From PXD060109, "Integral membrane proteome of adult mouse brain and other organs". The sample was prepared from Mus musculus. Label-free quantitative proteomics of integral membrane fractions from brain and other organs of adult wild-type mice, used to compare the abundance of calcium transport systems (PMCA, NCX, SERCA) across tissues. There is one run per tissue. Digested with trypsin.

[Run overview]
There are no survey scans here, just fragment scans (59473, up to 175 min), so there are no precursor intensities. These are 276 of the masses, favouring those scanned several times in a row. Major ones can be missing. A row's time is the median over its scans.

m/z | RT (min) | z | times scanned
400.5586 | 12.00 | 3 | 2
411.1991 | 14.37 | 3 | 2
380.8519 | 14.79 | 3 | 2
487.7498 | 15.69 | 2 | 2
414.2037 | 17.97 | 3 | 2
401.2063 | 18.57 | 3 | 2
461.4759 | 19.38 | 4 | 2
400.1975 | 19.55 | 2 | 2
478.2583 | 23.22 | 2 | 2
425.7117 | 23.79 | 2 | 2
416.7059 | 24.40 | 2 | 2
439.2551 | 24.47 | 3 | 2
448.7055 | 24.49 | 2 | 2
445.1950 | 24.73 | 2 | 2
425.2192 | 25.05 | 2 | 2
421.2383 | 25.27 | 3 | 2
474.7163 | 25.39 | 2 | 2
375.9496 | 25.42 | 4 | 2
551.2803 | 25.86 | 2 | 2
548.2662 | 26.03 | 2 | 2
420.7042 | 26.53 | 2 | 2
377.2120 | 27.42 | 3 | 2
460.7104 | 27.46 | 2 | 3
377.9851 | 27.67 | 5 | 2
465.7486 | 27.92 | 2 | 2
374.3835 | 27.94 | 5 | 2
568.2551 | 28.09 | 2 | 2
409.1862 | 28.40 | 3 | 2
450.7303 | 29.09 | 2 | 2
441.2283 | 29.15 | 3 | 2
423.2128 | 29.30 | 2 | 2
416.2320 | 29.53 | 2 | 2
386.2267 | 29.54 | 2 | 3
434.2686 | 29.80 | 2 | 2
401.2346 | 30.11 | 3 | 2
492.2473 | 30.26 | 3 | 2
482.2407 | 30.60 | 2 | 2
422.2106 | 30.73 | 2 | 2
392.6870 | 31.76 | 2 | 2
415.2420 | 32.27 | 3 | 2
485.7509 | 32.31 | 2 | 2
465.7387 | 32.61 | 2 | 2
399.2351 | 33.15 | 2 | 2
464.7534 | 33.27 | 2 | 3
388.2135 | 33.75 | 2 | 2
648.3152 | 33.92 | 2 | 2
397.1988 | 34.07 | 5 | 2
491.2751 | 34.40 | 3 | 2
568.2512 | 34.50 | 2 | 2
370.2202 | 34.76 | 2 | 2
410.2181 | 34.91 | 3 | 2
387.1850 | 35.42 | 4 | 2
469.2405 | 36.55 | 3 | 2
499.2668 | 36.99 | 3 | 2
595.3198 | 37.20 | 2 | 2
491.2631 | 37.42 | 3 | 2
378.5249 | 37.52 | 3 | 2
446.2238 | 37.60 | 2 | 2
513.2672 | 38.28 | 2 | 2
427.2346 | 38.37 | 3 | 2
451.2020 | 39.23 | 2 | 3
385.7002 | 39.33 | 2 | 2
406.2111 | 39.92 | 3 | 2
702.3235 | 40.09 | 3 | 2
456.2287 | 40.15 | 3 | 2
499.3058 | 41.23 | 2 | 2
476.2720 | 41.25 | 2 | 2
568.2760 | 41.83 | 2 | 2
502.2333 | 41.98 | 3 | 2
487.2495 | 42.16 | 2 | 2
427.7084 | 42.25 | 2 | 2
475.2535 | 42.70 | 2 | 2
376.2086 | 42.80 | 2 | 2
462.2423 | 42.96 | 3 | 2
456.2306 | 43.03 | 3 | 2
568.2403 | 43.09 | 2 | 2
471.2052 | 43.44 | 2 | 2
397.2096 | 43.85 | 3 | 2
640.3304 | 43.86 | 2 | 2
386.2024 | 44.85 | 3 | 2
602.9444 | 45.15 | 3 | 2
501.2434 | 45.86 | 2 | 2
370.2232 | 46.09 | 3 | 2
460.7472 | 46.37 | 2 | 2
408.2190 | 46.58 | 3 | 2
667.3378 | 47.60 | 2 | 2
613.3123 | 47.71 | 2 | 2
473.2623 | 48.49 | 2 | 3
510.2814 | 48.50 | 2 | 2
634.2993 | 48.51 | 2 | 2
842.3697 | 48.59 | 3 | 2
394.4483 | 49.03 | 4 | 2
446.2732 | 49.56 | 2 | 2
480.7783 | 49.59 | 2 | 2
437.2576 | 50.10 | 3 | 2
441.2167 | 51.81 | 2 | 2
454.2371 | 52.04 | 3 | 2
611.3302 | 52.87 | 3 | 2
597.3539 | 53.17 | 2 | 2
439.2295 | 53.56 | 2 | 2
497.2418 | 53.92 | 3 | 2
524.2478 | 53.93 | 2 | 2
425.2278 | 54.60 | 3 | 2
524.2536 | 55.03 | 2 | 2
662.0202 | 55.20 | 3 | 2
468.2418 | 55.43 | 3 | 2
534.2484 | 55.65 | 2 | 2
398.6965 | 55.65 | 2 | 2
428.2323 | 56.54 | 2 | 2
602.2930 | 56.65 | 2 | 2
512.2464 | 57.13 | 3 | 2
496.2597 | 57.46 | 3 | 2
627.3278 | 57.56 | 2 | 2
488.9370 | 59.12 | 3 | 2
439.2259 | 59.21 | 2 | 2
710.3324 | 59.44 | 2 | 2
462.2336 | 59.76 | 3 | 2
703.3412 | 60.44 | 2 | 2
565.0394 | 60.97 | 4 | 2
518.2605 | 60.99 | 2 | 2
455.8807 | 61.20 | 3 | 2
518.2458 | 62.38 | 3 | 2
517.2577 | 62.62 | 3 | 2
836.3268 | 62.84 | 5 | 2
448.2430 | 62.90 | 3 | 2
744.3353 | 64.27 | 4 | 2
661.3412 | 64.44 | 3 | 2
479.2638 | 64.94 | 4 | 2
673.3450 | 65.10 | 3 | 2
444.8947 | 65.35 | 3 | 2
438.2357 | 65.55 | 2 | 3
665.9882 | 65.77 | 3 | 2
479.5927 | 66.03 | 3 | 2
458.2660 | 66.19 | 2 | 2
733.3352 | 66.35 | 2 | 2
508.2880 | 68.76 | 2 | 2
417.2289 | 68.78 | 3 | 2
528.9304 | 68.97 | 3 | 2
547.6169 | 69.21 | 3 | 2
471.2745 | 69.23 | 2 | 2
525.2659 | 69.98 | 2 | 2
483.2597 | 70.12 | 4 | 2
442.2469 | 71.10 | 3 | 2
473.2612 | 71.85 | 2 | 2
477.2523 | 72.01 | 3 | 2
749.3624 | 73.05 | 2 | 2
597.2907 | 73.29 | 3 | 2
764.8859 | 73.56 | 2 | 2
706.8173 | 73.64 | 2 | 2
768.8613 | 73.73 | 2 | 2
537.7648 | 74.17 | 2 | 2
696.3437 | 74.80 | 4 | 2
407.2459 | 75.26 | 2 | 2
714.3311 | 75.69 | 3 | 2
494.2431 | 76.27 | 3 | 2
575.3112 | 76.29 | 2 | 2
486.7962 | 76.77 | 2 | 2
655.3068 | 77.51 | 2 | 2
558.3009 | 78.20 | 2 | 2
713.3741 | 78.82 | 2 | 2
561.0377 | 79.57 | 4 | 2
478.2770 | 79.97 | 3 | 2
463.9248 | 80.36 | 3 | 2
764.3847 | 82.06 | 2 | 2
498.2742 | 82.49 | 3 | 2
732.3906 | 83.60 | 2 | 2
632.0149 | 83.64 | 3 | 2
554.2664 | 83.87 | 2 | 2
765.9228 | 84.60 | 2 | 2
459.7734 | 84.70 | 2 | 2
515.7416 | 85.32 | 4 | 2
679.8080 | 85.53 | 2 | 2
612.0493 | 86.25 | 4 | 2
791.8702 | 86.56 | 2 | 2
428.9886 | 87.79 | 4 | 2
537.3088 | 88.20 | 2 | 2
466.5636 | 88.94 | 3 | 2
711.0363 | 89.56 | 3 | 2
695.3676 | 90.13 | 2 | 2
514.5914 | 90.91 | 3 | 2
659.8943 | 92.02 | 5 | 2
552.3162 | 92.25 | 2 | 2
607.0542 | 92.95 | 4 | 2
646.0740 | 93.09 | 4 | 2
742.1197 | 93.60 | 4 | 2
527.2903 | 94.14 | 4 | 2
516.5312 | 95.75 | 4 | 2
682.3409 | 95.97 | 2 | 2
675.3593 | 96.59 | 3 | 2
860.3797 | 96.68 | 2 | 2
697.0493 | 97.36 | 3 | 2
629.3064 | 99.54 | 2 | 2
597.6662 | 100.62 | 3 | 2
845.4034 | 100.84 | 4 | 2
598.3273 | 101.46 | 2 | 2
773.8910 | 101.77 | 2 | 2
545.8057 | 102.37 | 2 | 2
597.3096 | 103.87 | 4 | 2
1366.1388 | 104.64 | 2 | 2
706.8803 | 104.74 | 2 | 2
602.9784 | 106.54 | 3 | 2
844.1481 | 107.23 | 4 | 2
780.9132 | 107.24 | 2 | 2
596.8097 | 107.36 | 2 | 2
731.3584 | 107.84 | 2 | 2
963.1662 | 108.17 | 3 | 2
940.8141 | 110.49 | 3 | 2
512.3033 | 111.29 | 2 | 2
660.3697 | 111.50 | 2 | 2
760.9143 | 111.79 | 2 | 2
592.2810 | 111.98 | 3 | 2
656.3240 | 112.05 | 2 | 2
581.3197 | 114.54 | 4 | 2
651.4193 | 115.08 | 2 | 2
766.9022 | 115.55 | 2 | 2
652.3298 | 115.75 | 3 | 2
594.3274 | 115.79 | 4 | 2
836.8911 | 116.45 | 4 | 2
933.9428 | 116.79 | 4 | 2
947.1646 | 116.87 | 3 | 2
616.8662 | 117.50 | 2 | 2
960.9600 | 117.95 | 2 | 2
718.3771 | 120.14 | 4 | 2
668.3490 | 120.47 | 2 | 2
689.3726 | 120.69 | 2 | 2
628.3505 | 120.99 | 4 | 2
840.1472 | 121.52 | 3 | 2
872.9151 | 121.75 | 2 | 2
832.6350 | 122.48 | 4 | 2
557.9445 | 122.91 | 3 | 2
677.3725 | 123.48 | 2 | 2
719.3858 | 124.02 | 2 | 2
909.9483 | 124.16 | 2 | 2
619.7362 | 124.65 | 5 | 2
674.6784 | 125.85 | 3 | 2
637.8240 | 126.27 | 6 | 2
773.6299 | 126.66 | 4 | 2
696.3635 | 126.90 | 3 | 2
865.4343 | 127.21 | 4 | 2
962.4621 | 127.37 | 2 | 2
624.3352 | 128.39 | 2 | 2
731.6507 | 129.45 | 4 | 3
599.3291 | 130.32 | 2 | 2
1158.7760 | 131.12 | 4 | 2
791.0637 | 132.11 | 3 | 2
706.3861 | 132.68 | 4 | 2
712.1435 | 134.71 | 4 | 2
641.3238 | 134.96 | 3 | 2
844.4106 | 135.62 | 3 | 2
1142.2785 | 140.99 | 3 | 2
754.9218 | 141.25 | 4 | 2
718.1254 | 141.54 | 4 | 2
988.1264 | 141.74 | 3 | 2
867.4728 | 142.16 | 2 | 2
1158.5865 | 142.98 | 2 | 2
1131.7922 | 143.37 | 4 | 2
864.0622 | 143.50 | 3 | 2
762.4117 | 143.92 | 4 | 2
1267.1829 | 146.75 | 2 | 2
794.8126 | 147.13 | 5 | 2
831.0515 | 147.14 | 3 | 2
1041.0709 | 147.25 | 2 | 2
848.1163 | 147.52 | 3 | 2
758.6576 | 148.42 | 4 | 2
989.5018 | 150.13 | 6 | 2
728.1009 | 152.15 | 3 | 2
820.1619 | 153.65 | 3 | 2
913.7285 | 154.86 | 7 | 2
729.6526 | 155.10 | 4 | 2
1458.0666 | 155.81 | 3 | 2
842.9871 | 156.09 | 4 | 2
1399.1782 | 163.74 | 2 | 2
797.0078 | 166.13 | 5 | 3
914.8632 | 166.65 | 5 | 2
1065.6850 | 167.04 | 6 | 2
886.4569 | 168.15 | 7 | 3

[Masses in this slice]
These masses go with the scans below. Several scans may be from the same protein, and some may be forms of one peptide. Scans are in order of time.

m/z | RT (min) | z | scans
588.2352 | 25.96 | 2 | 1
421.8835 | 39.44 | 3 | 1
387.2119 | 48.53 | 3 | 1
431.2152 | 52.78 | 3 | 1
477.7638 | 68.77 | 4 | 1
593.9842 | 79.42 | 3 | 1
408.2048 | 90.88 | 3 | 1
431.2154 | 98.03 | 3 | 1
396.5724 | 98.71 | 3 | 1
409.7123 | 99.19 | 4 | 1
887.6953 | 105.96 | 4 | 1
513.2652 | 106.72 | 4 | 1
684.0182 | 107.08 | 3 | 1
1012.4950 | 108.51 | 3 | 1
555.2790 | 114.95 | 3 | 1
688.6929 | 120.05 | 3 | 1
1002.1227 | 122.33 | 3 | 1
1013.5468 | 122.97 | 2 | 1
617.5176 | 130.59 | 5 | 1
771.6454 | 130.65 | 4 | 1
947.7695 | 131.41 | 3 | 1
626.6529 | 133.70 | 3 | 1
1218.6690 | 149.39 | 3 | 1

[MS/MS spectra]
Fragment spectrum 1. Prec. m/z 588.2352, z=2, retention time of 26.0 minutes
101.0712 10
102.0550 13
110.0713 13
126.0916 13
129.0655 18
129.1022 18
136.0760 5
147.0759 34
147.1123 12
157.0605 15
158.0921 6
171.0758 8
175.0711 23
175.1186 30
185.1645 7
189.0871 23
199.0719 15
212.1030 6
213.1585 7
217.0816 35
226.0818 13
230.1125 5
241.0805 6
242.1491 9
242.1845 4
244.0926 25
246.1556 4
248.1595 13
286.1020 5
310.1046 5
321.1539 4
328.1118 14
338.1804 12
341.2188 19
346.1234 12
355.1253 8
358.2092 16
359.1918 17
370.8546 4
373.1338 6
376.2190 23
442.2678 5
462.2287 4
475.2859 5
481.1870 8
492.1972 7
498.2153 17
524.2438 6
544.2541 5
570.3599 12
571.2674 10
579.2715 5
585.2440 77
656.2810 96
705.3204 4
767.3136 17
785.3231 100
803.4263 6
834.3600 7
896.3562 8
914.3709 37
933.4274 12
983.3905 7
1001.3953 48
Interpreted peaks:
  175.1186 y1 +R
  338.1804 y2 +Y
  498.2153 y3 +C(+57.02)
  585.2440 y4 +S
  656.2810 y5 +A
  785.3231 y6 +E
  914.3709 y7 +E
  1001.3953 y8 +S
  175.0711 b2 +SS
  158.0921 y1-NH3
  321.1539 y2-NH3
  481.1870 y3-NH3
  767.3136 y6-H2O
  896.3562 y7-H2O
  983.3905 y8-H2O
  492.1972 y8-H2O 2+
  157.0605 b2-H2O
  244.0926 b3-H2O
  373.1338 b4-H2O
  147.0759 a2
  189.0871 internal SE-CO
  199.0719 internal SE-H2O
  217.0816 internal SE
  328.1118 internal SEE-H2O
  346.1234 internal SEE
  102.0550 E immonium
  136.0760 Y immonium
Ranking:
* SSSEEASC(+57.02)YR	99%

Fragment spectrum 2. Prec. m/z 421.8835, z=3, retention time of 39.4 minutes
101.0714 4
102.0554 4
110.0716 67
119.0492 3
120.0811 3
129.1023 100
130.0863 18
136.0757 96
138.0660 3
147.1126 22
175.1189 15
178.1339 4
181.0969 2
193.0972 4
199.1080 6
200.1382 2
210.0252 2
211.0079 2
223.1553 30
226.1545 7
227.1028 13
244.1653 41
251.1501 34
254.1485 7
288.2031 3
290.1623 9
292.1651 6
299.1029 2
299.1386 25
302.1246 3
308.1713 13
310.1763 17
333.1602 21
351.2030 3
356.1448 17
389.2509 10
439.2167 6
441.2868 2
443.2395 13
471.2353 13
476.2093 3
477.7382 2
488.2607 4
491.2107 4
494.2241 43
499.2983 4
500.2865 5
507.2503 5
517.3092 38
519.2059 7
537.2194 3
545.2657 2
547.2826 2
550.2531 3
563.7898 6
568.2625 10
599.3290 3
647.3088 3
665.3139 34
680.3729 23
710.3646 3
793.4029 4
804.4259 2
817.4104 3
Interpreted peaks:
  147.1126 y1 +K
  310.1763 y2 +Y
  439.2167 y3 +E
  568.2625 y4 +E
  665.3139 y5 +P
  333.1602 y5 2+
  793.4029 y6 +K
  507.2503 y8 2+ +GY
  563.7898 y9 2+ +L
  251.1501 b2 +HL
  308.1713 b3 +G
  471.2353 b4 +Y
  599.3290 b5 +K
  477.7382 b8 2+ +PEE
  129.1023 y1-H2O
  130.0863 y1-NH3
  292.1651 y2-H2O
  550.2531 y4-H2O
  647.3088 y5-H2O
  290.1623 b3-H2O
  223.1553 a2
  443.2395 a4
  199.1080 internal PE-CO
  226.1545 internal KP
  227.1028 internal PE
  356.1448 internal PEE
  519.2059 internal PEEY
  102.0554 E immonium
  110.0716 H immonium
  136.0757 Y immonium
Ranking:
* HLGYKPEEYK	99%

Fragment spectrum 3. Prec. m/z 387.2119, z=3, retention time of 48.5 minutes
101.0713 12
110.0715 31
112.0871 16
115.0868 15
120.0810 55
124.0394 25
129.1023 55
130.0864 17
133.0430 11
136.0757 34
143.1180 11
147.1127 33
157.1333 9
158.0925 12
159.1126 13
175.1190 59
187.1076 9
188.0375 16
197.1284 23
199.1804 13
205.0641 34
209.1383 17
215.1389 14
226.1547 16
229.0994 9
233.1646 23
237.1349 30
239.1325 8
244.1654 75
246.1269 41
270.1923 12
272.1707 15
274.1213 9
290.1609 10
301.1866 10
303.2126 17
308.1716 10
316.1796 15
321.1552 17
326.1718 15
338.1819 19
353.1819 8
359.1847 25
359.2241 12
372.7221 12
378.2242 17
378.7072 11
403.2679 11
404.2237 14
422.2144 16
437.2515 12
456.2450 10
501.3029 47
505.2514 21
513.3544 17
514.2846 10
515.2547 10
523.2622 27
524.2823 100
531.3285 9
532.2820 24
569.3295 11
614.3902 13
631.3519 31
Interpreted peaks:
  175.1190 y1 +R
  338.1819 y2 +Y
  437.2515 y3 +V
  524.2823 y4 +S
  237.1349 b2 +HV
  308.1716 b3 +A
  422.2144 b4 +N
  523.2622 b5 +T
  158.0925 y1-NH3
  321.1552 y2-NH3
  290.1609 b3-H2O
  505.2514 b5-H2O
  209.1383 a2
  110.0715 H immonium
  112.0871 R-NH3 immonium
  136.0757 Y immonium
Ranking:
* HVANTLSVYR	99%

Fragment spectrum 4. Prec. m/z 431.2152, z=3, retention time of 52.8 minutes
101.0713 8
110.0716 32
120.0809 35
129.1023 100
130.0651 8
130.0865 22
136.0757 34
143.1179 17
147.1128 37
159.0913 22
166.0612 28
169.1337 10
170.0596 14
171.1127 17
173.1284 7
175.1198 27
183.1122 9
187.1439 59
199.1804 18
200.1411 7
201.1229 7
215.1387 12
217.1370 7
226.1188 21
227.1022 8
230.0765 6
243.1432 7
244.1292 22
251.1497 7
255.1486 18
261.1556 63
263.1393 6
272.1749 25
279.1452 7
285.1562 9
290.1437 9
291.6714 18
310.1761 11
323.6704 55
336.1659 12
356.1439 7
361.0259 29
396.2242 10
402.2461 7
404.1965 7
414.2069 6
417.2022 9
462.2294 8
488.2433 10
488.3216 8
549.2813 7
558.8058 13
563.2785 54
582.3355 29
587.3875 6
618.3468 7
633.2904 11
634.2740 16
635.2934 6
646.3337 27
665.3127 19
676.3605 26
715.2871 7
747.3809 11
Against scan 2, the neutral mass is about 28.00 Da heavier. Shared peaks include scan 2's y1, y2 and y5. Shifted by that mass: that scan's b2 to 279.1452, b3 to 336.1659.
Interpreted peaks:
  147.1128 y1 +K
  310.1761 y2 +Y
  665.3127 y5 +PEE
  166.0612 b1 +(+27.99)-H
  279.1452 b2 +L
  336.1659 b3 +G
  129.1023 y1-H2O
  130.0865 y1-NH3
  251.1497 a2
  110.0716 H immonium
  136.0757 Y immonium
Ranking:
* (+27.99)-HLGYKPEEYK	70%

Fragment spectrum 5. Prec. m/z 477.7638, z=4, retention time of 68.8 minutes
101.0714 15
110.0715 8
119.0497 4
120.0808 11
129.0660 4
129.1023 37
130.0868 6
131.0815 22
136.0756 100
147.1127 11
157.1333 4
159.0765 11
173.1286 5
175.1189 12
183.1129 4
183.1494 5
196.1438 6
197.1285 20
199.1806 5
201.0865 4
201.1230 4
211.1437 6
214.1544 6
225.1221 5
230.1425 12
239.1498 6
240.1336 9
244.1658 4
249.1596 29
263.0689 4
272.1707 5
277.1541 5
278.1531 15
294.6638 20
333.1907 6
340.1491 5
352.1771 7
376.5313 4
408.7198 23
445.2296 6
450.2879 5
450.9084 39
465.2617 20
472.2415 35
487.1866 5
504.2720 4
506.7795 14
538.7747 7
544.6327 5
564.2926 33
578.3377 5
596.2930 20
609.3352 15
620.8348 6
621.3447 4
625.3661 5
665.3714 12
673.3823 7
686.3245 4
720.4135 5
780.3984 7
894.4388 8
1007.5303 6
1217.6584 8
Interpreted peaks:
  147.1127 y1 +K
  450.2879 y3 +FR
  578.3377 y4 +Q
  665.3714 y5 +S
  333.1907 y5 2+
  780.3984 y6 +D
  894.4388 y7 +N
  1007.5303 y8 +L
  504.2720 y8 2+
  1217.6584 y10 +PL
  609.3352 y10 2+
  673.3823 y11 2+ +K
  544.6327 y14 3+ +SAQ
  277.1541 b2 +YL
  129.1023 y1-H2O
  130.0868 y1-NH3
  249.1596 a2
  101.0714 Q immonium
  120.0808 F immonium
  136.0756 Y immonium
Ranking:
* YLSAQKPLLNDSQFRK	99%

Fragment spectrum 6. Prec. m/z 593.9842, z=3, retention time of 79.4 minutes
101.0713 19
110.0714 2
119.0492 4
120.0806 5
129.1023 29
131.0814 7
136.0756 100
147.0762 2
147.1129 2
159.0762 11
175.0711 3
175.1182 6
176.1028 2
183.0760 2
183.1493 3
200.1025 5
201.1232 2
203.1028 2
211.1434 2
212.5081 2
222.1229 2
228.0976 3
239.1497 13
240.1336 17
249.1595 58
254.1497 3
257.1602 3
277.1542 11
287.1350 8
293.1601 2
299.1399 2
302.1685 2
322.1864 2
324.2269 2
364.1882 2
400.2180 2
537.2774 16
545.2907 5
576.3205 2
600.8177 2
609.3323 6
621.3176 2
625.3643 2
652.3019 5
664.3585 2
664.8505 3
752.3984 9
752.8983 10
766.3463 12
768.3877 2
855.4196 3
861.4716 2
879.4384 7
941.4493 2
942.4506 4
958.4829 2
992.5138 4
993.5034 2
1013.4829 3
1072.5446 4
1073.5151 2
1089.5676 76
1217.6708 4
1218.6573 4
Against scan 5, the neutral mass is about 128.10 Da lighter. Shared peaks include that scan's b2. Shifted by that mass: that scan's y3 to 322.1864 (y2 here), y5 to 537.2774 (y4 here), y6 to 652.3019 (y5 here), y7 to 766.3463 (y6 here), y8 to 879.4384 (y7 here).
Interpreted peaks:
  175.1182 y1 +R
  322.1864 y2 +F
  537.2774 y4 +SQ
  652.3019 y5 +D
  766.3463 y6 +N
  879.4384 y7 +L
  992.5138 y8 +L
  1089.5676 y9 +P
  545.2907 y9 2+
  1217.6708 y10 +K
  609.3323 y10 2+
  752.3984 y13 2+ +SAQ
  277.1542 b2 +YL
  364.1882 b3 +S
  1072.5446 y9-NH3
  600.8177 y10-NH3 2+
  664.3585 y11-H2O 2+
  664.8505 y11-NH3 2+
  249.1595 a2
  131.0814 internal SA-CO
  159.0762 internal SA
  183.1493 internal PL-CO
  200.1025 internal AQ
  201.1232 internal LS
  211.1434 internal PL
  257.1602 internal QK
  287.1350 internal SAQ
  324.2269 internal PLL
  400.2180 internal LSAQ
  101.0713 Q immonium
  120.0806 F immonium
  136.0756 Y immonium
  752.8983 y13 2+ iso1
Ranking:
* YLSAQKPLLNDSQFR	99%

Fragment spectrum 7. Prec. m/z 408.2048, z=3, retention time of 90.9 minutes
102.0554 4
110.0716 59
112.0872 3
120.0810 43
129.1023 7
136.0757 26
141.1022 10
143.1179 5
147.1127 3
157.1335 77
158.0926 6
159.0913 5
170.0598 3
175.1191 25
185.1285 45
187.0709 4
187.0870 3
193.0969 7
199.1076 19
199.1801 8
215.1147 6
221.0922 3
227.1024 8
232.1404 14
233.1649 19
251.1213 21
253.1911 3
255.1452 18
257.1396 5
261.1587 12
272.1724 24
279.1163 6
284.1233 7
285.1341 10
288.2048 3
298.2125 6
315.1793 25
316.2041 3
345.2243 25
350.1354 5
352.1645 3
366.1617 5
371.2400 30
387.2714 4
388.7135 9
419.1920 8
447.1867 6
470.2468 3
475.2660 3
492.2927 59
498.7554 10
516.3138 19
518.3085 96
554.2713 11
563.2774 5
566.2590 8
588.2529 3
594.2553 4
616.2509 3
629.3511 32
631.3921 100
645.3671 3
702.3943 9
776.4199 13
Interpreted peaks:
  175.1191 y1 +R
  232.1404 y2 +G
  345.2243 y3 +I
  492.2927 y4 +F
  629.3511 y5 +H
  315.1793 y5 2+
  776.4199 y6 +F
  388.7135 y6 2+
  470.2468 y7 2+ +Y
  498.7554 y8 2+ +G
  563.2774 y9 2+ +E
  227.1024 b2 +PE
  284.1233 b3 +G
  447.1867 b4 +Y
  594.2553 b5 +F
  366.1617 b6 2+ +H
  158.0926 y1-NH3
  215.1147 y2-NH3
  475.2660 y4-NH3
  554.2713 y9-H2O 2+
  199.1076 a2
  419.1920 a4
  566.2590 a5
  187.0709 internal EG
  193.0969 internal GY-CO
  221.0922 internal GY
  233.1649 internal FI-CO
  257.1396 internal FH-CO
  261.1587 internal FI
  285.1341 internal FH
  350.1354 internal EGY
  102.0554 E immonium
  110.0716 H immonium
  112.0872 R-NH3 immonium
  120.0810 F immonium
  136.0757 Y immonium
Ranking:
* PEGYFHFIGR	99%

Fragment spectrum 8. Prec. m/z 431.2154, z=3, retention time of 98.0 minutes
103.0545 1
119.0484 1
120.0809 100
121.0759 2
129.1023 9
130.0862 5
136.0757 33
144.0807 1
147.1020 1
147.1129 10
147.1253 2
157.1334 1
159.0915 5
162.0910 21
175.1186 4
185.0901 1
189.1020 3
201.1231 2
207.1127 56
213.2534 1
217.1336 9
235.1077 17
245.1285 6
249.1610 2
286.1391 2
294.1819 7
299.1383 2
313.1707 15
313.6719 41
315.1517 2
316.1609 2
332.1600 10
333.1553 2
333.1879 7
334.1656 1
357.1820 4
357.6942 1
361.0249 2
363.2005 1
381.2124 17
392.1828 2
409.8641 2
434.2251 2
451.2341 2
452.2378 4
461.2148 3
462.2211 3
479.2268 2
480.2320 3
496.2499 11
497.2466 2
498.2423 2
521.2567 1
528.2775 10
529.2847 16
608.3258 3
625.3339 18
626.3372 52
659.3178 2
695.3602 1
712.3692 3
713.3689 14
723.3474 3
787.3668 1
Interpreted peaks:
  175.1186 y1 +R
  333.1879 y3 +SA
  496.2499 y4 +Y
  659.3178 y5 +Y
  787.3668 y7 +GA
  392.1828 b3 +YLD
  316.1609 y3-NH3
  479.2268 y4-NH3
  249.1610 a2
  136.0757 Y immonium
Ranking:
* YLDLGAYYSAR	90%
Probably co-isolated: FSPFSFK, 2+, precursor 430.22. Ions: y1 147.1129, b2 235.1077, y2 294.1819, b3 332.1600, y3 381.2124, y4 528.2775, y5 625.3339, y6 712.3692

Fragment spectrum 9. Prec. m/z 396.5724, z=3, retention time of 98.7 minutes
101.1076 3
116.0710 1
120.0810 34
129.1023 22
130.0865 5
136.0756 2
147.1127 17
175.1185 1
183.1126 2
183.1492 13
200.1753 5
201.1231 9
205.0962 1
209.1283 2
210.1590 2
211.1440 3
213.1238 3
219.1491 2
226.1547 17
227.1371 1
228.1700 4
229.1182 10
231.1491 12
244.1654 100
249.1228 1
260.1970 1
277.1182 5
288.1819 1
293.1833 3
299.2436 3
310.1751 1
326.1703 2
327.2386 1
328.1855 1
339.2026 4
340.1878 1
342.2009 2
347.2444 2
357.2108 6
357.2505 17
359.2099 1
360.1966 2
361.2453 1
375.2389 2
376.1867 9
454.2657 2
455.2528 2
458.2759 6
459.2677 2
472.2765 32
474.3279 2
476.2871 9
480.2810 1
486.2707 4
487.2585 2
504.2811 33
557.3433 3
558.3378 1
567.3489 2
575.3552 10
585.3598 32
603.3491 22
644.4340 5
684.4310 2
Interpreted peaks:
  147.1127 y1 +K
  244.1654 y2 +P
  357.2505 y3 +L
  472.2765 y4 +D
  585.3598 y5 +L
  293.1833 y5 2+
  684.4310 y6 +V
  228.1700 b2 +KV
  357.2108 b3 +E
  504.2811 b4 +F
  603.3491 b5 +V
  129.1023 y1-H2O
  130.0865 y1-NH3
  226.1547 y2-H2O
  227.1371 y2-NH3
  454.2657 y4-H2O
  455.2528 y4-NH3
  567.3489 y5-H2O
  210.1590 b2-H2O
  211.1440 b2-NH3
  339.2026 b3-H2O
  340.1878 b3-NH3
  486.2707 b4-H2O
  487.2585 b4-NH3
  101.1076 a1
  200.1753 a2
  476.2871 a4
  575.3552 a5
  201.1231 internal VE-CO
  229.1182 internal VE
  249.1228 internal EF-CO
  277.1182 internal EF
  326.1703 internal DLP
  328.1855 internal VLD
  342.2009 internal LDL
  376.1867 internal VEF
  120.0810 F immonium
Ranking:
* KVEFVLDLPK	99%

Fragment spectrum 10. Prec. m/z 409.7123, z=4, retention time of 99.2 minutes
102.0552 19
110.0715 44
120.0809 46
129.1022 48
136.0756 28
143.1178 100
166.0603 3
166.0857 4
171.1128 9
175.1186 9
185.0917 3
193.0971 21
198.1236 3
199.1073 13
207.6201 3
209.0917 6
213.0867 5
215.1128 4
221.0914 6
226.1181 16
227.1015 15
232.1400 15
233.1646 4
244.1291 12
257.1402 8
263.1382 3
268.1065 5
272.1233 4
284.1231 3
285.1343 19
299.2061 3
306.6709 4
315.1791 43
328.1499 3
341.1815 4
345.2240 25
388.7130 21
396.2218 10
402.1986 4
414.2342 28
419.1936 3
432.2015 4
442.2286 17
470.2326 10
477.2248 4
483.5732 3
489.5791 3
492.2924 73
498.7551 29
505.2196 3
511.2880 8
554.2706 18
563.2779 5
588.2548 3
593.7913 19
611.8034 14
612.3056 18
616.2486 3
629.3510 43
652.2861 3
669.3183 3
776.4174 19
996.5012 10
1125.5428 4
Relative to scan 7, this peptide measures about 413.23 Da heavier. Recurring here: that scan's y3, y4, y5, y5 2+, y6, y6 2+, y8 2+ and y9 2+.
Interpreted peaks:
  175.1186 y1 +R
  232.1400 y2 +G
  345.2240 y3 +I
  492.2924 y4 +F
  629.3510 y5 +H
  315.1791 y5 2+
  776.4174 y6 +F
  388.7130 y6 2+
  996.5012 y8 +GY
  498.7551 y8 2+
  1125.5428 y9 +E
  563.2779 y9 2+
  611.8034 y10 2+ +P
  669.3183 y11 2+ +D
  171.1128 b2 +GI
  299.2061 b3 +K
  414.2342 b4 +D
  207.6201 b4 2+
  511.2880 b5 +P
  215.1128 y2-NH3
  554.2706 y9-H2O 2+
  396.2218 b4-H2O
  199.1073 b4-NH3 2+
  143.1178 a2
  185.0917 internal DP-CO
  193.0971 internal GY-CO
  209.0917 internal PE-H2O
  213.0867 internal DP
  221.0914 internal GY
  227.1015 internal PE
  244.1291 internal KD
  257.1402 internal FH-CO
  284.1231 internal PEG
  285.1343 internal FH
  341.1815 internal KDP
  432.2015 internal FHF
  505.2196 internal GYFH
  102.0552 E immonium
  110.0715 H immonium
  120.0809 F immonium
  136.0756 Y immonium
  612.3056 y10 2+ iso1
Ranking:
* GIKDPEGYFHFIGR	99%

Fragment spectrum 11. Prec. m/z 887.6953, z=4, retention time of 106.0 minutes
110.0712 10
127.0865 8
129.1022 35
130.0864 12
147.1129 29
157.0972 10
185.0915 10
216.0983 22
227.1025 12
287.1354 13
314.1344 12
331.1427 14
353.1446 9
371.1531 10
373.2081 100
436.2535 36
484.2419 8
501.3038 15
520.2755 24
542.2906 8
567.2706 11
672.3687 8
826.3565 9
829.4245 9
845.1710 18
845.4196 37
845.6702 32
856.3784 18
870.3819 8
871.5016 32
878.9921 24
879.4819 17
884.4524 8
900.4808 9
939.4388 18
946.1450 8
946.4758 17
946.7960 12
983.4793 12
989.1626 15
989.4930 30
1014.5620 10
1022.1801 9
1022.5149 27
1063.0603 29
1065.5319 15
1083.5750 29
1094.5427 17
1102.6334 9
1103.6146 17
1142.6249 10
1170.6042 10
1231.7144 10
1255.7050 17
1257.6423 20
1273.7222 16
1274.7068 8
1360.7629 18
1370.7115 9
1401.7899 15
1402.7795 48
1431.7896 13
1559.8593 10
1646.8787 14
Interpreted peaks:
  147.1129 y1 +K
  871.5016 y8
  436.2535 y8 2+
  1083.5750 y10 +PD
  542.2906 y10 2+
  1170.6042 y11 +S
  1257.6423 y12 +S
  1370.7115 y13 +I
  1063.0603 y21 2+
  884.4524 y25 3+
  946.1450 y27 3+ +NA
  989.1626 y28 3+ +E
  1022.1801 y29 3+ +V
  845.1710 y32 4+ +PSE
  484.2419 b5
  129.1022 y1-H2O
  130.0864 y1-NH3
  314.1344 internal PSE
  371.1531 internal GPSE
  110.0712 H immonium
  845.4196 y32 4+ iso1
  845.6702 y32 4+ iso2
  946.4758 y27 3+ iso1
  989.4930 y28 3+ iso1
  1022.5149 y29 3+ iso1
Ranking:
* IGPSEVENALM(+15.99)EHPAVSETAVISSPDPSRGEVVK	90%

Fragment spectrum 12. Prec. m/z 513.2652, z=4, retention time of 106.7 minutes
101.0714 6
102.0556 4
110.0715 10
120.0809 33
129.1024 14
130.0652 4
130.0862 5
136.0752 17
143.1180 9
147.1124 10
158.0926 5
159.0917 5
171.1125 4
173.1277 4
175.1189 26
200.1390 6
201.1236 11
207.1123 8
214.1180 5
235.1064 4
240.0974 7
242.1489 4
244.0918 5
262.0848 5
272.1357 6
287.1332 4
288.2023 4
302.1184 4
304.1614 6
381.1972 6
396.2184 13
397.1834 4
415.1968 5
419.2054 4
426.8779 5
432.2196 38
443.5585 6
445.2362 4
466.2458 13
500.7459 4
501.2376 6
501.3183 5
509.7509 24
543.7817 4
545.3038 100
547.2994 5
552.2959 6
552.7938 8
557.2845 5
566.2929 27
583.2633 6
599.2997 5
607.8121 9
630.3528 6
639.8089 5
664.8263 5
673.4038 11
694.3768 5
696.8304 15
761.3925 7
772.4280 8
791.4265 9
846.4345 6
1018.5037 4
Interpreted peaks:
  175.1189 y1 +R
  304.1614 y2 +E
  432.2196 y3 +Q
  545.3038 y4 +I
  772.4280 y6 +NI
  272.1357 b2 +RD
  419.2054 b3 +F
  547.2994 b4 +K
  761.3925 b6 +VD
  381.1972 b6 2+
  445.2362 b7 2+ +Q
  1018.5037 b8 +E
  509.7509 b8 2+
  566.2929 b9 2+ +I
  639.8089 b10 2+ +M(+15.99)
  426.8779 b10 3+
  696.8304 b11 2+ +N
  158.0926 y1-NH3
  287.1332 y2-NH3
  415.1968 y3-NH3
  500.7459 b8-H2O 2+
  501.2376 b8-NH3 2+
  557.2845 b9-H2O 2+
  242.1489 internal IQ
  244.0918 internal DQ
  262.0848 internal M(+15.99)N
  101.0714 Q immonium
  102.0556 E immonium
  120.0809 F immonium
Ranking:
* RDFKVDQEIM(+15.99)NIIQER	99%

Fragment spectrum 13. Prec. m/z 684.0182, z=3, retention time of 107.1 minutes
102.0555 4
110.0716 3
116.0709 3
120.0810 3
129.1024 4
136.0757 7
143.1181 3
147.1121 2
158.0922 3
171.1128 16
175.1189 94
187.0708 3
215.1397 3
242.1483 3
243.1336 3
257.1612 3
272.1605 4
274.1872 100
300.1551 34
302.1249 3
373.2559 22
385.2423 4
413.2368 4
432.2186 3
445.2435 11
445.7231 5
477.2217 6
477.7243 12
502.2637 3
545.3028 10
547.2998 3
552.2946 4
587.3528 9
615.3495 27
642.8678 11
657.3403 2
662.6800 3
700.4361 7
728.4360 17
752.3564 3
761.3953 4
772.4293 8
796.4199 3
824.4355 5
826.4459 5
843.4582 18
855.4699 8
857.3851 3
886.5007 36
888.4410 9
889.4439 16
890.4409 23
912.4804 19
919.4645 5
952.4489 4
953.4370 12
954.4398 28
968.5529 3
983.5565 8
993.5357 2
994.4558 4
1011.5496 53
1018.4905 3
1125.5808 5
Same neutral mass as scan 12, at another charge and at about the same time. Shared peaks include scan 12's b4, b6, b8, y1, y3, y4 and y6.
Interpreted peaks:
  175.1189 y1 +R
  432.2186 y3 +QE
  545.3028 y4 +I
  772.4293 y6 +NI
  919.4645 y7 +M(+15.99)
  547.2998 b4
  761.3953 b6 +VD
  889.4439 b7 +Q
  1018.4905 b8 +E
  158.0922 y1-NH3
  855.4699 y7-CH4SO
  968.5529 y8-CH4SO
  662.6800 precursor-CH4SO 3+
  102.0555 E immonium
  120.0810 F immonium
Ranking:
* RDFKVDQEIM(+15.99)NIIQER	99%

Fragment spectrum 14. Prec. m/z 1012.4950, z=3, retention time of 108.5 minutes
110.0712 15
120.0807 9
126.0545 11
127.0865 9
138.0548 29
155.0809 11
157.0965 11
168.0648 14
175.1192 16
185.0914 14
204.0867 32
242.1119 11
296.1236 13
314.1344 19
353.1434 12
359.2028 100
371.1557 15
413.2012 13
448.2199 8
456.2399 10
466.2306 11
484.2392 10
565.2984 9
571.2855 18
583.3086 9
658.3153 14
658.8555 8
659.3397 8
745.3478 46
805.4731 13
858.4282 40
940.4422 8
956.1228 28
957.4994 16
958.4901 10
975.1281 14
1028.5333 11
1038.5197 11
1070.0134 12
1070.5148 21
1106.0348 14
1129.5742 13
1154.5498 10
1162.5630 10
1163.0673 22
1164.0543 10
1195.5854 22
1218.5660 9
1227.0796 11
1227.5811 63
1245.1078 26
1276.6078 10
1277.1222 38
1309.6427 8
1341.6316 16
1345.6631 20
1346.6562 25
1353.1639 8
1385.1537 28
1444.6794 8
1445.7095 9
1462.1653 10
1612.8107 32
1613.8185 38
Against scan 11, this peptide measures about 512.29 Da lighter. Recurring here: scan 11's b5. Moved by the same mass: scan 11's y8 to 359.2028 (y3 here), y10 to 571.2855 (y5 here), y11 to 658.3153 (y6 here), y12 to 745.3478 (y7 here), y13 to 858.4282 (y8 here).
Interpreted peaks:
  175.1192 y1 +R
  359.2028 y3 +PS
  571.2855 y5 +PD
  658.3153 y6 +S
  745.3478 y7 +S
  858.4282 y8 +I
  957.4994 y9 +V
  1028.5333 y10 +A
  1129.5742 y11 +T
  565.2984 y11 2+
  1345.6631 y13 +SE
  1612.8107 y16 +PAV
  1070.0134 y20 2+
  1162.5630 y22 2+ +NA
  1227.0796 y23 2+ +E
  1276.6078 y24 2+ +V
  484.2392 b5
  583.3086 b6 +V
  1218.5660 y23-NH3 2+
  466.2306 b5-H2O
  242.1119 internal GPS
  296.1236 internal PSE-H2O
  314.1344 internal PSE
  371.1557 internal GPSE
  413.2012 internal PSEV
  110.0712 H immonium
  1070.5148 y20 2+ iso1
  1163.0673 y22 2+ iso1
  1346.6562 y13 iso1
  1613.8185 y16 iso1
Ranking:
* IGPSEVENALM(+15.99)EHPAVSETAVISSPDPSR	99%

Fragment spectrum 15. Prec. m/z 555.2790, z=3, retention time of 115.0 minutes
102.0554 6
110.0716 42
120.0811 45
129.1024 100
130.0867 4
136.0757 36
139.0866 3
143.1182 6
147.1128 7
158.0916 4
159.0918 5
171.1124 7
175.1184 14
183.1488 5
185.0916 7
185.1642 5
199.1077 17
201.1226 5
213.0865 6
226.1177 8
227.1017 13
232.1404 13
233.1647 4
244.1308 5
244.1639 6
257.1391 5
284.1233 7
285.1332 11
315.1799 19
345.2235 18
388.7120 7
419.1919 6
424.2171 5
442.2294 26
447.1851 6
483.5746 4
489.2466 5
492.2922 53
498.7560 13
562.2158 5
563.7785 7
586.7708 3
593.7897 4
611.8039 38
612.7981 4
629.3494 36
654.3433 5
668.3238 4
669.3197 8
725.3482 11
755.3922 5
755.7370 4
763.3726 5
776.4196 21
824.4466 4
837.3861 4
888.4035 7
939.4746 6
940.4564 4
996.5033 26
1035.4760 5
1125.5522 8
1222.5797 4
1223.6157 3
Compared with scan 10, this peptide measures about 28.00 Da heavier. Shared peaks include that scan's y5 2+, y6, y6 2+, y8, y8 2+, y9, y10 2+ and y11 2+. Moved by the same mass: scan 10's b2 to 199.1077, b4 to 442.2294.
Interpreted peaks:
  175.1184 y1 +R
  232.1404 y2 +G
  345.2235 y3 +I
  492.2922 y4 +F
  629.3494 y5 +H
  315.1799 y5 2+
  776.4196 y6 +F
  388.7120 y6 2+
  939.4746 y7 +Y
  996.5033 y8 +G
  498.7560 y8 2+
  1125.5522 y9 +E
  611.8039 y10 2+ +P
  669.3197 y11 2+ +D
  489.2466 y12 3+ +K
  199.1077 b2 +(+27.99)-GI
  442.2294 b4 +KD
  668.3238 b6 +PE
  725.3482 b7 +G
  888.4035 b8 +Y
  1035.4760 b9 +F
  586.7708 b10 2+ +H
  158.0916 y1-NH3
  424.2171 b4-H2O
  171.1124 a2
  185.0916 internal DP-CO
  213.0865 internal DP
  227.1017 internal PE
  244.1308 internal KD
  257.1391 internal FH-CO
  284.1233 internal PEG
  285.1332 internal FH
  447.1851 internal PEGY
  102.0554 E immonium
  110.0716 H immonium
  120.0811 F immonium
  136.0757 Y immonium
Ranking:
* (+27.99)-GIKDPEGYFHFIGR	85%

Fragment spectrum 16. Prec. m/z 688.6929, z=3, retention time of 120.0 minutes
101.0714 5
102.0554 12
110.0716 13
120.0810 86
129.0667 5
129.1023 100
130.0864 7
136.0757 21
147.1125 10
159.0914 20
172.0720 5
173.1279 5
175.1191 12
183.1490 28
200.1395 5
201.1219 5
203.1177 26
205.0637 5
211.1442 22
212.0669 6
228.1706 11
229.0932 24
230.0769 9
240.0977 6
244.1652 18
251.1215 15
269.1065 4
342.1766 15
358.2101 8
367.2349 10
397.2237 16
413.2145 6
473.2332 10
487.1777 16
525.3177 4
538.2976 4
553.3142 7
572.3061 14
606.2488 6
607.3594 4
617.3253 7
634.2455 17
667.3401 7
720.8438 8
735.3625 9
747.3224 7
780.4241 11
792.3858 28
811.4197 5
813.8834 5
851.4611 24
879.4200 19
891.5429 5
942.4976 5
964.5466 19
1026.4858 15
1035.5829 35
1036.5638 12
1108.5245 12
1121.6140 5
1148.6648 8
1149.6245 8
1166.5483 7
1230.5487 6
Interpreted peaks:
  147.1125 y1 +K
  244.1652 y2 +P
  358.2101 y3 +N
  473.2332 y4 +D
  572.3061 y5 +V
  735.3625 y6 +Y
  792.3858 y7 +G
  879.4200 y8 +S
  1026.4858 y9 +F
  1230.5487 y11 +GM(+15.99)
  720.8438 y13 2+ +PI
  813.8834 y14 2+ +W
  228.1706 b2 +VK
  891.5429 b8
  129.1023 y1-H2O
  130.0864 y1-NH3
  1166.5483 y11-CH4SO
  211.1442 b2-NH3
  607.3594 b5-NH3
  397.2237 internal PIW
  525.3177 internal KPIW
  120.0810 F immonium
  136.0757 Y immonium
  159.0914 W immonium
Ranking:
* VKPIWPIGM(+15.99)FSGYVDNPK	99%

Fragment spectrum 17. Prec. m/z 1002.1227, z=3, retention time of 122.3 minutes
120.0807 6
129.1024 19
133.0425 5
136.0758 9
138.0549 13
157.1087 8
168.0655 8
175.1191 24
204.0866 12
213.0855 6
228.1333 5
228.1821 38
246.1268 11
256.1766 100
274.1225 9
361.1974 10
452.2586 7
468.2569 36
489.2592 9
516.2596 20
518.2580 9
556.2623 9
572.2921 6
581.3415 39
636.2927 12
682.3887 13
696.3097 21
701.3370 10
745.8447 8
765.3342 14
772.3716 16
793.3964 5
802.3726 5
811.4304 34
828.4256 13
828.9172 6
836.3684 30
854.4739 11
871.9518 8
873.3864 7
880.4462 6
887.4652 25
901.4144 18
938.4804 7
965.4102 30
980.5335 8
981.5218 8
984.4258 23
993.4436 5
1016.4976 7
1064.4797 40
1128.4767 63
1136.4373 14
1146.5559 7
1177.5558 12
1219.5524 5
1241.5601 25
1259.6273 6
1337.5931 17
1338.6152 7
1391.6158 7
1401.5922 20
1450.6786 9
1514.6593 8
Interpreted peaks:
  175.1191 y1 +R
  361.1974 y2 +W
  489.2592 y3 +Q
  636.2927 y4 +M(+15.99)
  765.3342 y5 +E
  836.3684 y6 +A
  965.4102 y7 +E
  1128.4767 y8 +Y
  1241.5601 y9 +I
  1401.5922 y10 +C(+57.02)
  256.1766 b2 +RV
  468.2569 b4 +PD
  581.3415 b5 +I
  682.3887 b6 +T
  811.4304 b7 +E
  1219.5524 b10 +C(+47.98)KE
  1391.6158 b12 +GD
  696.3097 b12 2+
  745.8447 b13 2+ +V
  157.1087 y1-H2O
  572.2921 y4-CH4SO
  701.3370 y5-CH4SO
  772.3716 y6-CH4SO
  901.4144 y7-CH4SO
  1064.4797 y8-CH4SO
  1177.5558 y9-CH4SO
  1337.5931 y10-CH4SO
  1450.6786 y11-CH4SO
  120.0807 b2-NH3 2+
  873.3864 b15-H2O 2+
  228.1821 a2
  213.0855 internal PD
  246.1268 internal LC(+57.02)-CO
  274.1225 internal LC(+57.02)
  556.2623 internal PDITE
  133.0425 C(cam) immonium
  136.0758 Y immonium
Ranking:
* RVPDITEC(+47.98)KEGDVLC(+57.02)IYEAEM(+15.99)QWR	85%

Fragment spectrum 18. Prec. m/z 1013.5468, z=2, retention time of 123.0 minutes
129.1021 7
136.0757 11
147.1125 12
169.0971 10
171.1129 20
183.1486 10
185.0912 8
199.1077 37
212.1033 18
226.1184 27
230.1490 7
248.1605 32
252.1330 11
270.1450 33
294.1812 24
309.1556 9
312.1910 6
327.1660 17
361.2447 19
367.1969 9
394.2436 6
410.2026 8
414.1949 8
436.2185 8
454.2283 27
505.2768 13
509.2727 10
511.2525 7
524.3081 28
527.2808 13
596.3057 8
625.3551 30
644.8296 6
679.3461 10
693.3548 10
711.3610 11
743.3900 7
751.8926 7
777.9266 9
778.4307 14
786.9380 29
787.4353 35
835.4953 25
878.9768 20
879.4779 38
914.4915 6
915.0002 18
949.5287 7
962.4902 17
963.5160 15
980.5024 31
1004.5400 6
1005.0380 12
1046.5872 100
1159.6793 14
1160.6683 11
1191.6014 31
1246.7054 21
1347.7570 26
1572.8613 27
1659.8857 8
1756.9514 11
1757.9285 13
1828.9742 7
Interpreted peaks:
  147.1125 y1 +K
  248.1605 y2 +T
  361.2447 y3 +L
  524.3081 y4 +Y
  625.3551 y5 +T
  835.4953 y7 +PI
  949.5287 y8 +N
  1046.5872 y9 +P
  1159.6793 y10 +L
  1246.7054 y11 +S
  1347.7570 y12 +T
  1572.8613 y14 +PQ
  786.9380 y14 2+
  1659.8857 y15 +S
  1756.9514 y16 +P
  878.9768 y16 2+
  914.4915 y17 2+ +A
  199.1077 b2 +TP
  270.1450 b3 +A
  367.1969 b4 +P
  454.2283 b5 +S
  679.3461 b7 +PQ
  980.5024 b10 +TSL
  1191.6014 b12 +PN
  129.1021 y1-H2O
  230.1490 y2-H2O
  777.9266 y14-H2O 2+
  778.4307 y14-NH3 2+
  252.1330 b3-H2O
  436.2185 b5-H2O
  962.4902 b10-H2O
  171.1129 a2
  1004.5400 precursor-H2O 2+
  1005.0380 precursor-NH3 2+
  169.0971 internal PA
  185.0912 internal PS
  212.1033 internal PN
  226.1184 internal PQ
  294.1812 internal PIT-H2O
  309.1556 internal PNP
  312.1910 internal PIT
  327.1660 internal PQT
  410.2026 internal PSPQ
  414.1949 internal SPQT
  511.2525 internal PSPQT
  527.2808 internal PQTSL
  136.0757 Y immonium
  787.4353 y14 2+ iso1
  879.4779 y16 2+ iso1
Ranking:
* TPAPSPQTSLPNPITYLTK	99%

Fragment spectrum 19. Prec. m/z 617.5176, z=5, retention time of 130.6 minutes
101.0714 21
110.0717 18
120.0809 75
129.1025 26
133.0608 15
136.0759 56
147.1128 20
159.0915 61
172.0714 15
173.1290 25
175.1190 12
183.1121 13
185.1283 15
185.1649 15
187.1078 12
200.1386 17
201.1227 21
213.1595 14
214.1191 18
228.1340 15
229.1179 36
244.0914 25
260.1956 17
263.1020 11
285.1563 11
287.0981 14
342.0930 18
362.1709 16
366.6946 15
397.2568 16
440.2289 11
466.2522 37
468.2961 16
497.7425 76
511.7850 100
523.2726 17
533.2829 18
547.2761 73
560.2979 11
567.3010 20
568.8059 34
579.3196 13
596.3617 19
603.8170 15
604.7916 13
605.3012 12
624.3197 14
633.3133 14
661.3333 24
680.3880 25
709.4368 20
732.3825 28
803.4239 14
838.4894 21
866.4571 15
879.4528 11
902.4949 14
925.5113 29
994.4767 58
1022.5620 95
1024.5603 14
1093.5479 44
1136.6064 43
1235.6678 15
Interpreted peaks:
  147.1128 y1 +K
  260.1956 y2 +L
  397.2568 y3 +H
  468.2961 y4 +A
  709.4368 y6 +IQ
  925.5113 y8 +SE
  1022.5620 y9 +P
  511.7850 y9 2+
  1136.6064 y10 +N
  568.8059 y10 2+
  1235.6678 y11 +V
  633.3133 b5
  732.3825 b6 +V
  366.6946 b6 2+
  879.4528 b7 +F
  440.2289 b7 2+
  994.4767 b8 +D
  497.7425 b8 2+
  1093.5479 b9 +V
  547.2761 b9 2+
  603.8170 b10 2+ +L
  661.3333 b11 2+ +D
  129.1025 y1-H2O
  579.3196 y5-NH3
  560.2979 y10-NH3 2+
  172.0714 internal GN
  185.1649 internal VL-CO
  200.1386 internal NI-CO
  201.1227 internal LD-CO
  213.1595 internal VL
  214.1191 internal VN
  228.1340 internal NI
  229.1179 internal LD
  244.0914 internal DQ
  263.1020 internal FD
  285.1563 internal GNI
  287.0981 internal DGN
  362.1709 internal VFD
  101.0714 Q immonium
  110.0717 H immonium
  120.0809 F immonium
  136.0759 Y immonium
Ranking:
* KGHFYVFDVLDQDGNIVNPSEIQAHLK	99%

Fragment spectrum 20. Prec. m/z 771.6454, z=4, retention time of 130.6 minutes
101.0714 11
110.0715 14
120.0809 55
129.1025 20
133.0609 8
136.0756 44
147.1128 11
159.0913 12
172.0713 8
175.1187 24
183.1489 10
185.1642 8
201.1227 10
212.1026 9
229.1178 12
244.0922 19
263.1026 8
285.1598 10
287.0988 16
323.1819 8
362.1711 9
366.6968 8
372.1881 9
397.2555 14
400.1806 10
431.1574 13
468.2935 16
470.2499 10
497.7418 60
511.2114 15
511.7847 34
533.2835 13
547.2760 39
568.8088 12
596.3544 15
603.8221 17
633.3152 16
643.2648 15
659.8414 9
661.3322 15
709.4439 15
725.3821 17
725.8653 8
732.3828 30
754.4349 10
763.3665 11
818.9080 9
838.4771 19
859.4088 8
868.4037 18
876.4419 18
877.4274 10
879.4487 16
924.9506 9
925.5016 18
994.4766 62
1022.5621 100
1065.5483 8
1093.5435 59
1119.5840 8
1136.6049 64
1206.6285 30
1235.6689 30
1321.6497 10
Same neutral mass as scan 19, in a different charge state and at about the same time. The peaks in common include that scan's y3, y4, y8, y9, y9 2+, y10, y10 2+ and y11.
Interpreted peaks:
  147.1128 y1 +K
  397.2555 y3 +HL
  468.2935 y4 +A
  596.3544 y5 +Q
  838.4771 y7 +EI
  925.5016 y8 +S
  1022.5621 y9 +P
  511.7847 y9 2+
  1136.6049 y10 +N
  568.8088 y10 2+
  1235.6689 y11 +V
  323.1819 b3 +KGH
  470.2499 b4 +F
  633.3152 b5 +Y
  732.3828 b6 +V
  366.6968 b6 2+
  879.4487 b7 +F
  994.4766 b8 +D
  497.7418 b8 2+
  1093.5435 b9 +V
  547.2760 b9 2+
  1206.6285 b10 +L
  603.8221 b10 2+
  1321.6497 b11 +D
  661.3322 b11 2+
  868.4037 b15 2+
  924.9506 b16 2+ +I
  129.1025 y1-H2O
  1119.5840 y10-NH3
  859.4088 b15-H2O 2+
  1065.5483 a9
  172.0713 internal GN
  201.1227 internal LD-CO
  212.1026 internal NP
  229.1178 internal LD
  244.0922 internal DQ
  263.1026 internal FD
  287.0988 internal DGN
  362.1711 internal VFD
  400.1806 internal DGNI
  101.0714 Q immonium
  110.0715 H immonium
  120.0809 F immonium
  136.0756 Y immonium
Ranking:
* KGHFYVFDVLDQDGNIVNPSEIQAHLK	99%

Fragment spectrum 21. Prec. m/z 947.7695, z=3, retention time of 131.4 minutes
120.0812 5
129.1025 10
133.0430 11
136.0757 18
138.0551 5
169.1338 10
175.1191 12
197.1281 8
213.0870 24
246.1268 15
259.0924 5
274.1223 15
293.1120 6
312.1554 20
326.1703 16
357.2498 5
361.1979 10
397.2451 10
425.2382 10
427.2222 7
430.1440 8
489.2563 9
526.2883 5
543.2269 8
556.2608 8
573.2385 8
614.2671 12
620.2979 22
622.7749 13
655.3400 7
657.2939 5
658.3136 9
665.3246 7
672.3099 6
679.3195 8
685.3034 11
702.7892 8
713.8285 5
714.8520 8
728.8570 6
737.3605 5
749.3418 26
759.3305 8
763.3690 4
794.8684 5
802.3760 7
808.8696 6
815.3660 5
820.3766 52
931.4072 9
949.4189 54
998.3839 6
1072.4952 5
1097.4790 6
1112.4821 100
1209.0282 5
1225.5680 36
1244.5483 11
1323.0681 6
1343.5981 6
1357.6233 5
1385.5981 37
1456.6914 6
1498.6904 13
Compared with scan 17, this peptide measures about 163.06 Da lighter. Shared peaks include that scan's y1, y2 and y3.
Interpreted peaks:
  175.1191 y1 +R
  361.1979 y2 +W
  489.2563 y3 +Q
  620.2979 y4 +M
  749.3418 y5 +E
  820.3766 y6 +A
  949.4189 y7 +E
  1112.4821 y8 +Y
  1225.5680 y9 +I
  1385.5981 y10 +C(+57.02)
  1498.6904 y11 +L
  1209.0282 y19 2+
  197.1281 b2 +VP
  312.1554 b3 +D
  425.2382 b4 +I
  526.2883 b5 +T
  815.3660 b7 +EC(+57.02)
  1072.4952 b9 +KE
  1244.5483 b11 +GD
  622.7749 b11 2+
  1343.5981 b12 +V
  672.3099 b12 2+
  1456.6914 b13 +L
  728.8570 b13 2+
  808.8696 b14 2+ +C(+57.02)
  802.3760 y6-H2O
  931.4072 y7-H2O
  556.2608 b10-H2O 2+
  614.2671 b11-NH3 2+
  169.1338 a2
  397.2451 a4
  213.0870 internal PD
  246.1268 internal LC(+57.02)-CO
  274.1223 internal LC(+57.02)
  293.1120 internal YE
  326.1703 internal PDI
  133.0430 C(cam) immonium
  136.0757 Y immonium
Ranking:
* VPDITEC(+57.02)KEGDVLC(+57.02)IYEAEMQWR	99%

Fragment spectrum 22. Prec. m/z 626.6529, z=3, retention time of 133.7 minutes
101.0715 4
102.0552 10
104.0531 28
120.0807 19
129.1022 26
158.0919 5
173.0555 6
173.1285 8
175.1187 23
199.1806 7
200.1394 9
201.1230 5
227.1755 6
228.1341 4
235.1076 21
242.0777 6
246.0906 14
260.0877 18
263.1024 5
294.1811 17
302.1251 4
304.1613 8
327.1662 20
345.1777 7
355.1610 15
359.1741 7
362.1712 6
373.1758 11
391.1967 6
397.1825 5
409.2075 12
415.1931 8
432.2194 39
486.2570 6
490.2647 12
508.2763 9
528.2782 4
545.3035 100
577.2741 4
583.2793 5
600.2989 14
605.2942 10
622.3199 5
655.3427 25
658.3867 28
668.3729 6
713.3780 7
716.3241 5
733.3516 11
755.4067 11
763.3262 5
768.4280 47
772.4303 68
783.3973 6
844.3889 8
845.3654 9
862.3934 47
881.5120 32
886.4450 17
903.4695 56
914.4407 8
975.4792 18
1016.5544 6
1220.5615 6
Against scan 12, the neutral mass is about 172.09 Da lighter. Recurring here: scan 12's y1, y2, y3, y4 and y6.
Interpreted peaks:
  175.1187 y1 +R
  304.1613 y2 +E
  432.2194 y3 +Q
  545.3035 y4 +I
  658.3867 y5 +I
  772.4303 y6 +N
  903.4695 y7 +M
  1016.5544 y8 +I
  263.1024 b2 +DF
  391.1967 b3 +K
  490.2647 b4 +V
  605.2942 b5 +D
  733.3516 b6 +Q
  862.3934 b7 +E
  975.4792 b8 +I
  1220.5615 b10 +MN
  158.0919 y1-NH3
  415.1931 y3-NH3
  528.2782 y4-NH3
  755.4067 y6-NH3
  886.4450 y7-NH3
  716.3241 b6-NH3
  844.3889 b7-H2O
  845.3654 b7-NH3
  235.1076 a2
  199.1806 internal II-CO
  200.1394 internal NI-CO
  227.1755 internal II
  228.1341 internal NI
  246.0906 internal MN
  359.1741 internal IMN
  101.0715 Q immonium
  102.0552 E immonium
  104.0531 M immonium
  120.0807 F immonium
Ranking:
* DFKVDQEIMNIIQER	99%
Probably co-isolated: GDSLIIFVDFK, 2+, precursor 627.34. Ions: b2 173.0555, b3 260.0877, y2 294.1811, y3 409.2075, b5 486.2570, y4 508.2763, y5 655.3427, y6 768.4280, y7 881.5120

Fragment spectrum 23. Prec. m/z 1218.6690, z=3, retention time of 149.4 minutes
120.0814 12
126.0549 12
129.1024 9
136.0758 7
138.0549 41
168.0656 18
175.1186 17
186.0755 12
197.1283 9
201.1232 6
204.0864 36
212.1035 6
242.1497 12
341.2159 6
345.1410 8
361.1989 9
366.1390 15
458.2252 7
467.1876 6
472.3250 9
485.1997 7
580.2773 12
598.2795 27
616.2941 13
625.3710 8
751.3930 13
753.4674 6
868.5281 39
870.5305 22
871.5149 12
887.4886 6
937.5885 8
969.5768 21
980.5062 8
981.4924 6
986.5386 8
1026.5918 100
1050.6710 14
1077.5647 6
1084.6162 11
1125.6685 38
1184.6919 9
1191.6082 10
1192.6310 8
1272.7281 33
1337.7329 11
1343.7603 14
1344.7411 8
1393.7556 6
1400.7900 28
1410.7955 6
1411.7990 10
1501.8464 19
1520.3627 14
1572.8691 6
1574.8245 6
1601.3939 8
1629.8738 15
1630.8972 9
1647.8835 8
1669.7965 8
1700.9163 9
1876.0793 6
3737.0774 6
Interpreted peaks:
  175.1186 y1 +R
  870.5305 y7
  1084.6162 y9 +VD
  1411.7990 y12 +DLV
  887.4886 y15 2+ +KAY
  1393.7556 y24 2+
  980.5062 b10
  1077.5647 b11 +P
  1191.6082 b12 +N
  1574.8245 b29-NH3 2+
  242.1497 a3
  136.0758 Y immonium
Ranking:
* TPAPSPQTSLPNPITYLTKAYDLVVDWPVTLVR via the M+1 peak	60%
* TPAPSPQTSLPN(+0.98)PITYLTKAYDLVVDWPVTLVR	5%

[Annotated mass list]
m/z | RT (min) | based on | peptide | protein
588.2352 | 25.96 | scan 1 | SSSEEASC(+57.02)YR | Smim1
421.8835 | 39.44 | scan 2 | HLGYKPEEYK | Myo1c
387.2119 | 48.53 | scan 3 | HVANTLSVYR | Pigk
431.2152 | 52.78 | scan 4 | (+27.99)-HLGYKPEEYK (uncertain) | Myo1c, if the peptide is right
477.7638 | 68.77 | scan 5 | YLSAQKPLLNDSQFRK | Cpt2
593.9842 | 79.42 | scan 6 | YLSAQKPLLNDSQFR | Cpt2
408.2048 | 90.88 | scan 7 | PEGYFHFIGR | Acsm2
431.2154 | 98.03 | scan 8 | YLDLGAYYSAR | Ndufb10
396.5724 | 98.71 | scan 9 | KVEFVLDLPK | Acsm2
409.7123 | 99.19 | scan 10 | GIKDPEGYFHFIGR | Acsm2
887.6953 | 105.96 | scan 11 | IGPSEVENALM(+15.99)EHPAVSETAVISSPDPSRGEVVK | Acsm2
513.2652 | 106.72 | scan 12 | RDFKVDQEIM(+15.99)NIIQER | Ndufb10
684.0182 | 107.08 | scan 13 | RDFKVDQEIM(+15.99)NIIQER | Ndufb10
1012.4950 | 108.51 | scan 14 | IGPSEVENALM(+15.99)EHPAVSETAVISSPDPSR | Acsm2
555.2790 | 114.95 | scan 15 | (+27.99)-GIKDPEGYFHFIGR | Acsm2
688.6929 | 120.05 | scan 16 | VKPIWPIGM(+15.99)FSGYVDNPK | Acsm2
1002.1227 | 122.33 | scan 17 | RVPDITEC(+47.98)KEGDVLC(+57.02)IYEAEM(+15.99)QWR | Ndufb10
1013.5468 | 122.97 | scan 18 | TPAPSPQTSLPNPITYLTK | Ndufb10
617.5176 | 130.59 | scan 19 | KGHFYVFDVLDQDGNIVNPSEIQAHLK | Cpt2
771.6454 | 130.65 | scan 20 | KGHFYVFDVLDQDGNIVNPSEIQAHLK | Cpt2
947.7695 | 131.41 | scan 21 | VPDITEC(+57.02)KEGDVLC(+57.02)IYEAEMQWR | Ndufb10
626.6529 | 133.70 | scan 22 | DFKVDQEIMNIIQER | Ndufb10
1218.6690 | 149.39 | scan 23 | TPAPSPQTSLPNPITYLTKAYDLVVDWPVTLVR via the M+1 peak (uncertain) | Ndufb10, if the peptide is right

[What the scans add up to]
- Scans 5, 6, 19 and 20: 3 peptides of Carnitine O-palmitoyltransferase 2, mitochondrial (Cpt2, P52825). These scans cover residues 64-79 and 248-274 of its 658 residues.
- Scans 7, 9, 10, 11, 14, 15 and 16: 6 peptides of Acyl-coenzyme A synthetase ACSM2, mitochondrial (Acsm2, Q8K0L3). These scans cover residues 415-432, 449-462, 474-507 and 544-553 of its 575 residues.
- Scans 8, 12, 13, 17, 18, 21 and 22: 6 peptides of NADH dehydrogenase [ubiquinone] 1 beta subcomplex subunit 10 (Ndufb10, Q9DCS9). These scans cover residues 17-35, 70-109 and 143-153 of its 176 residues. Scan 23 may belong here too.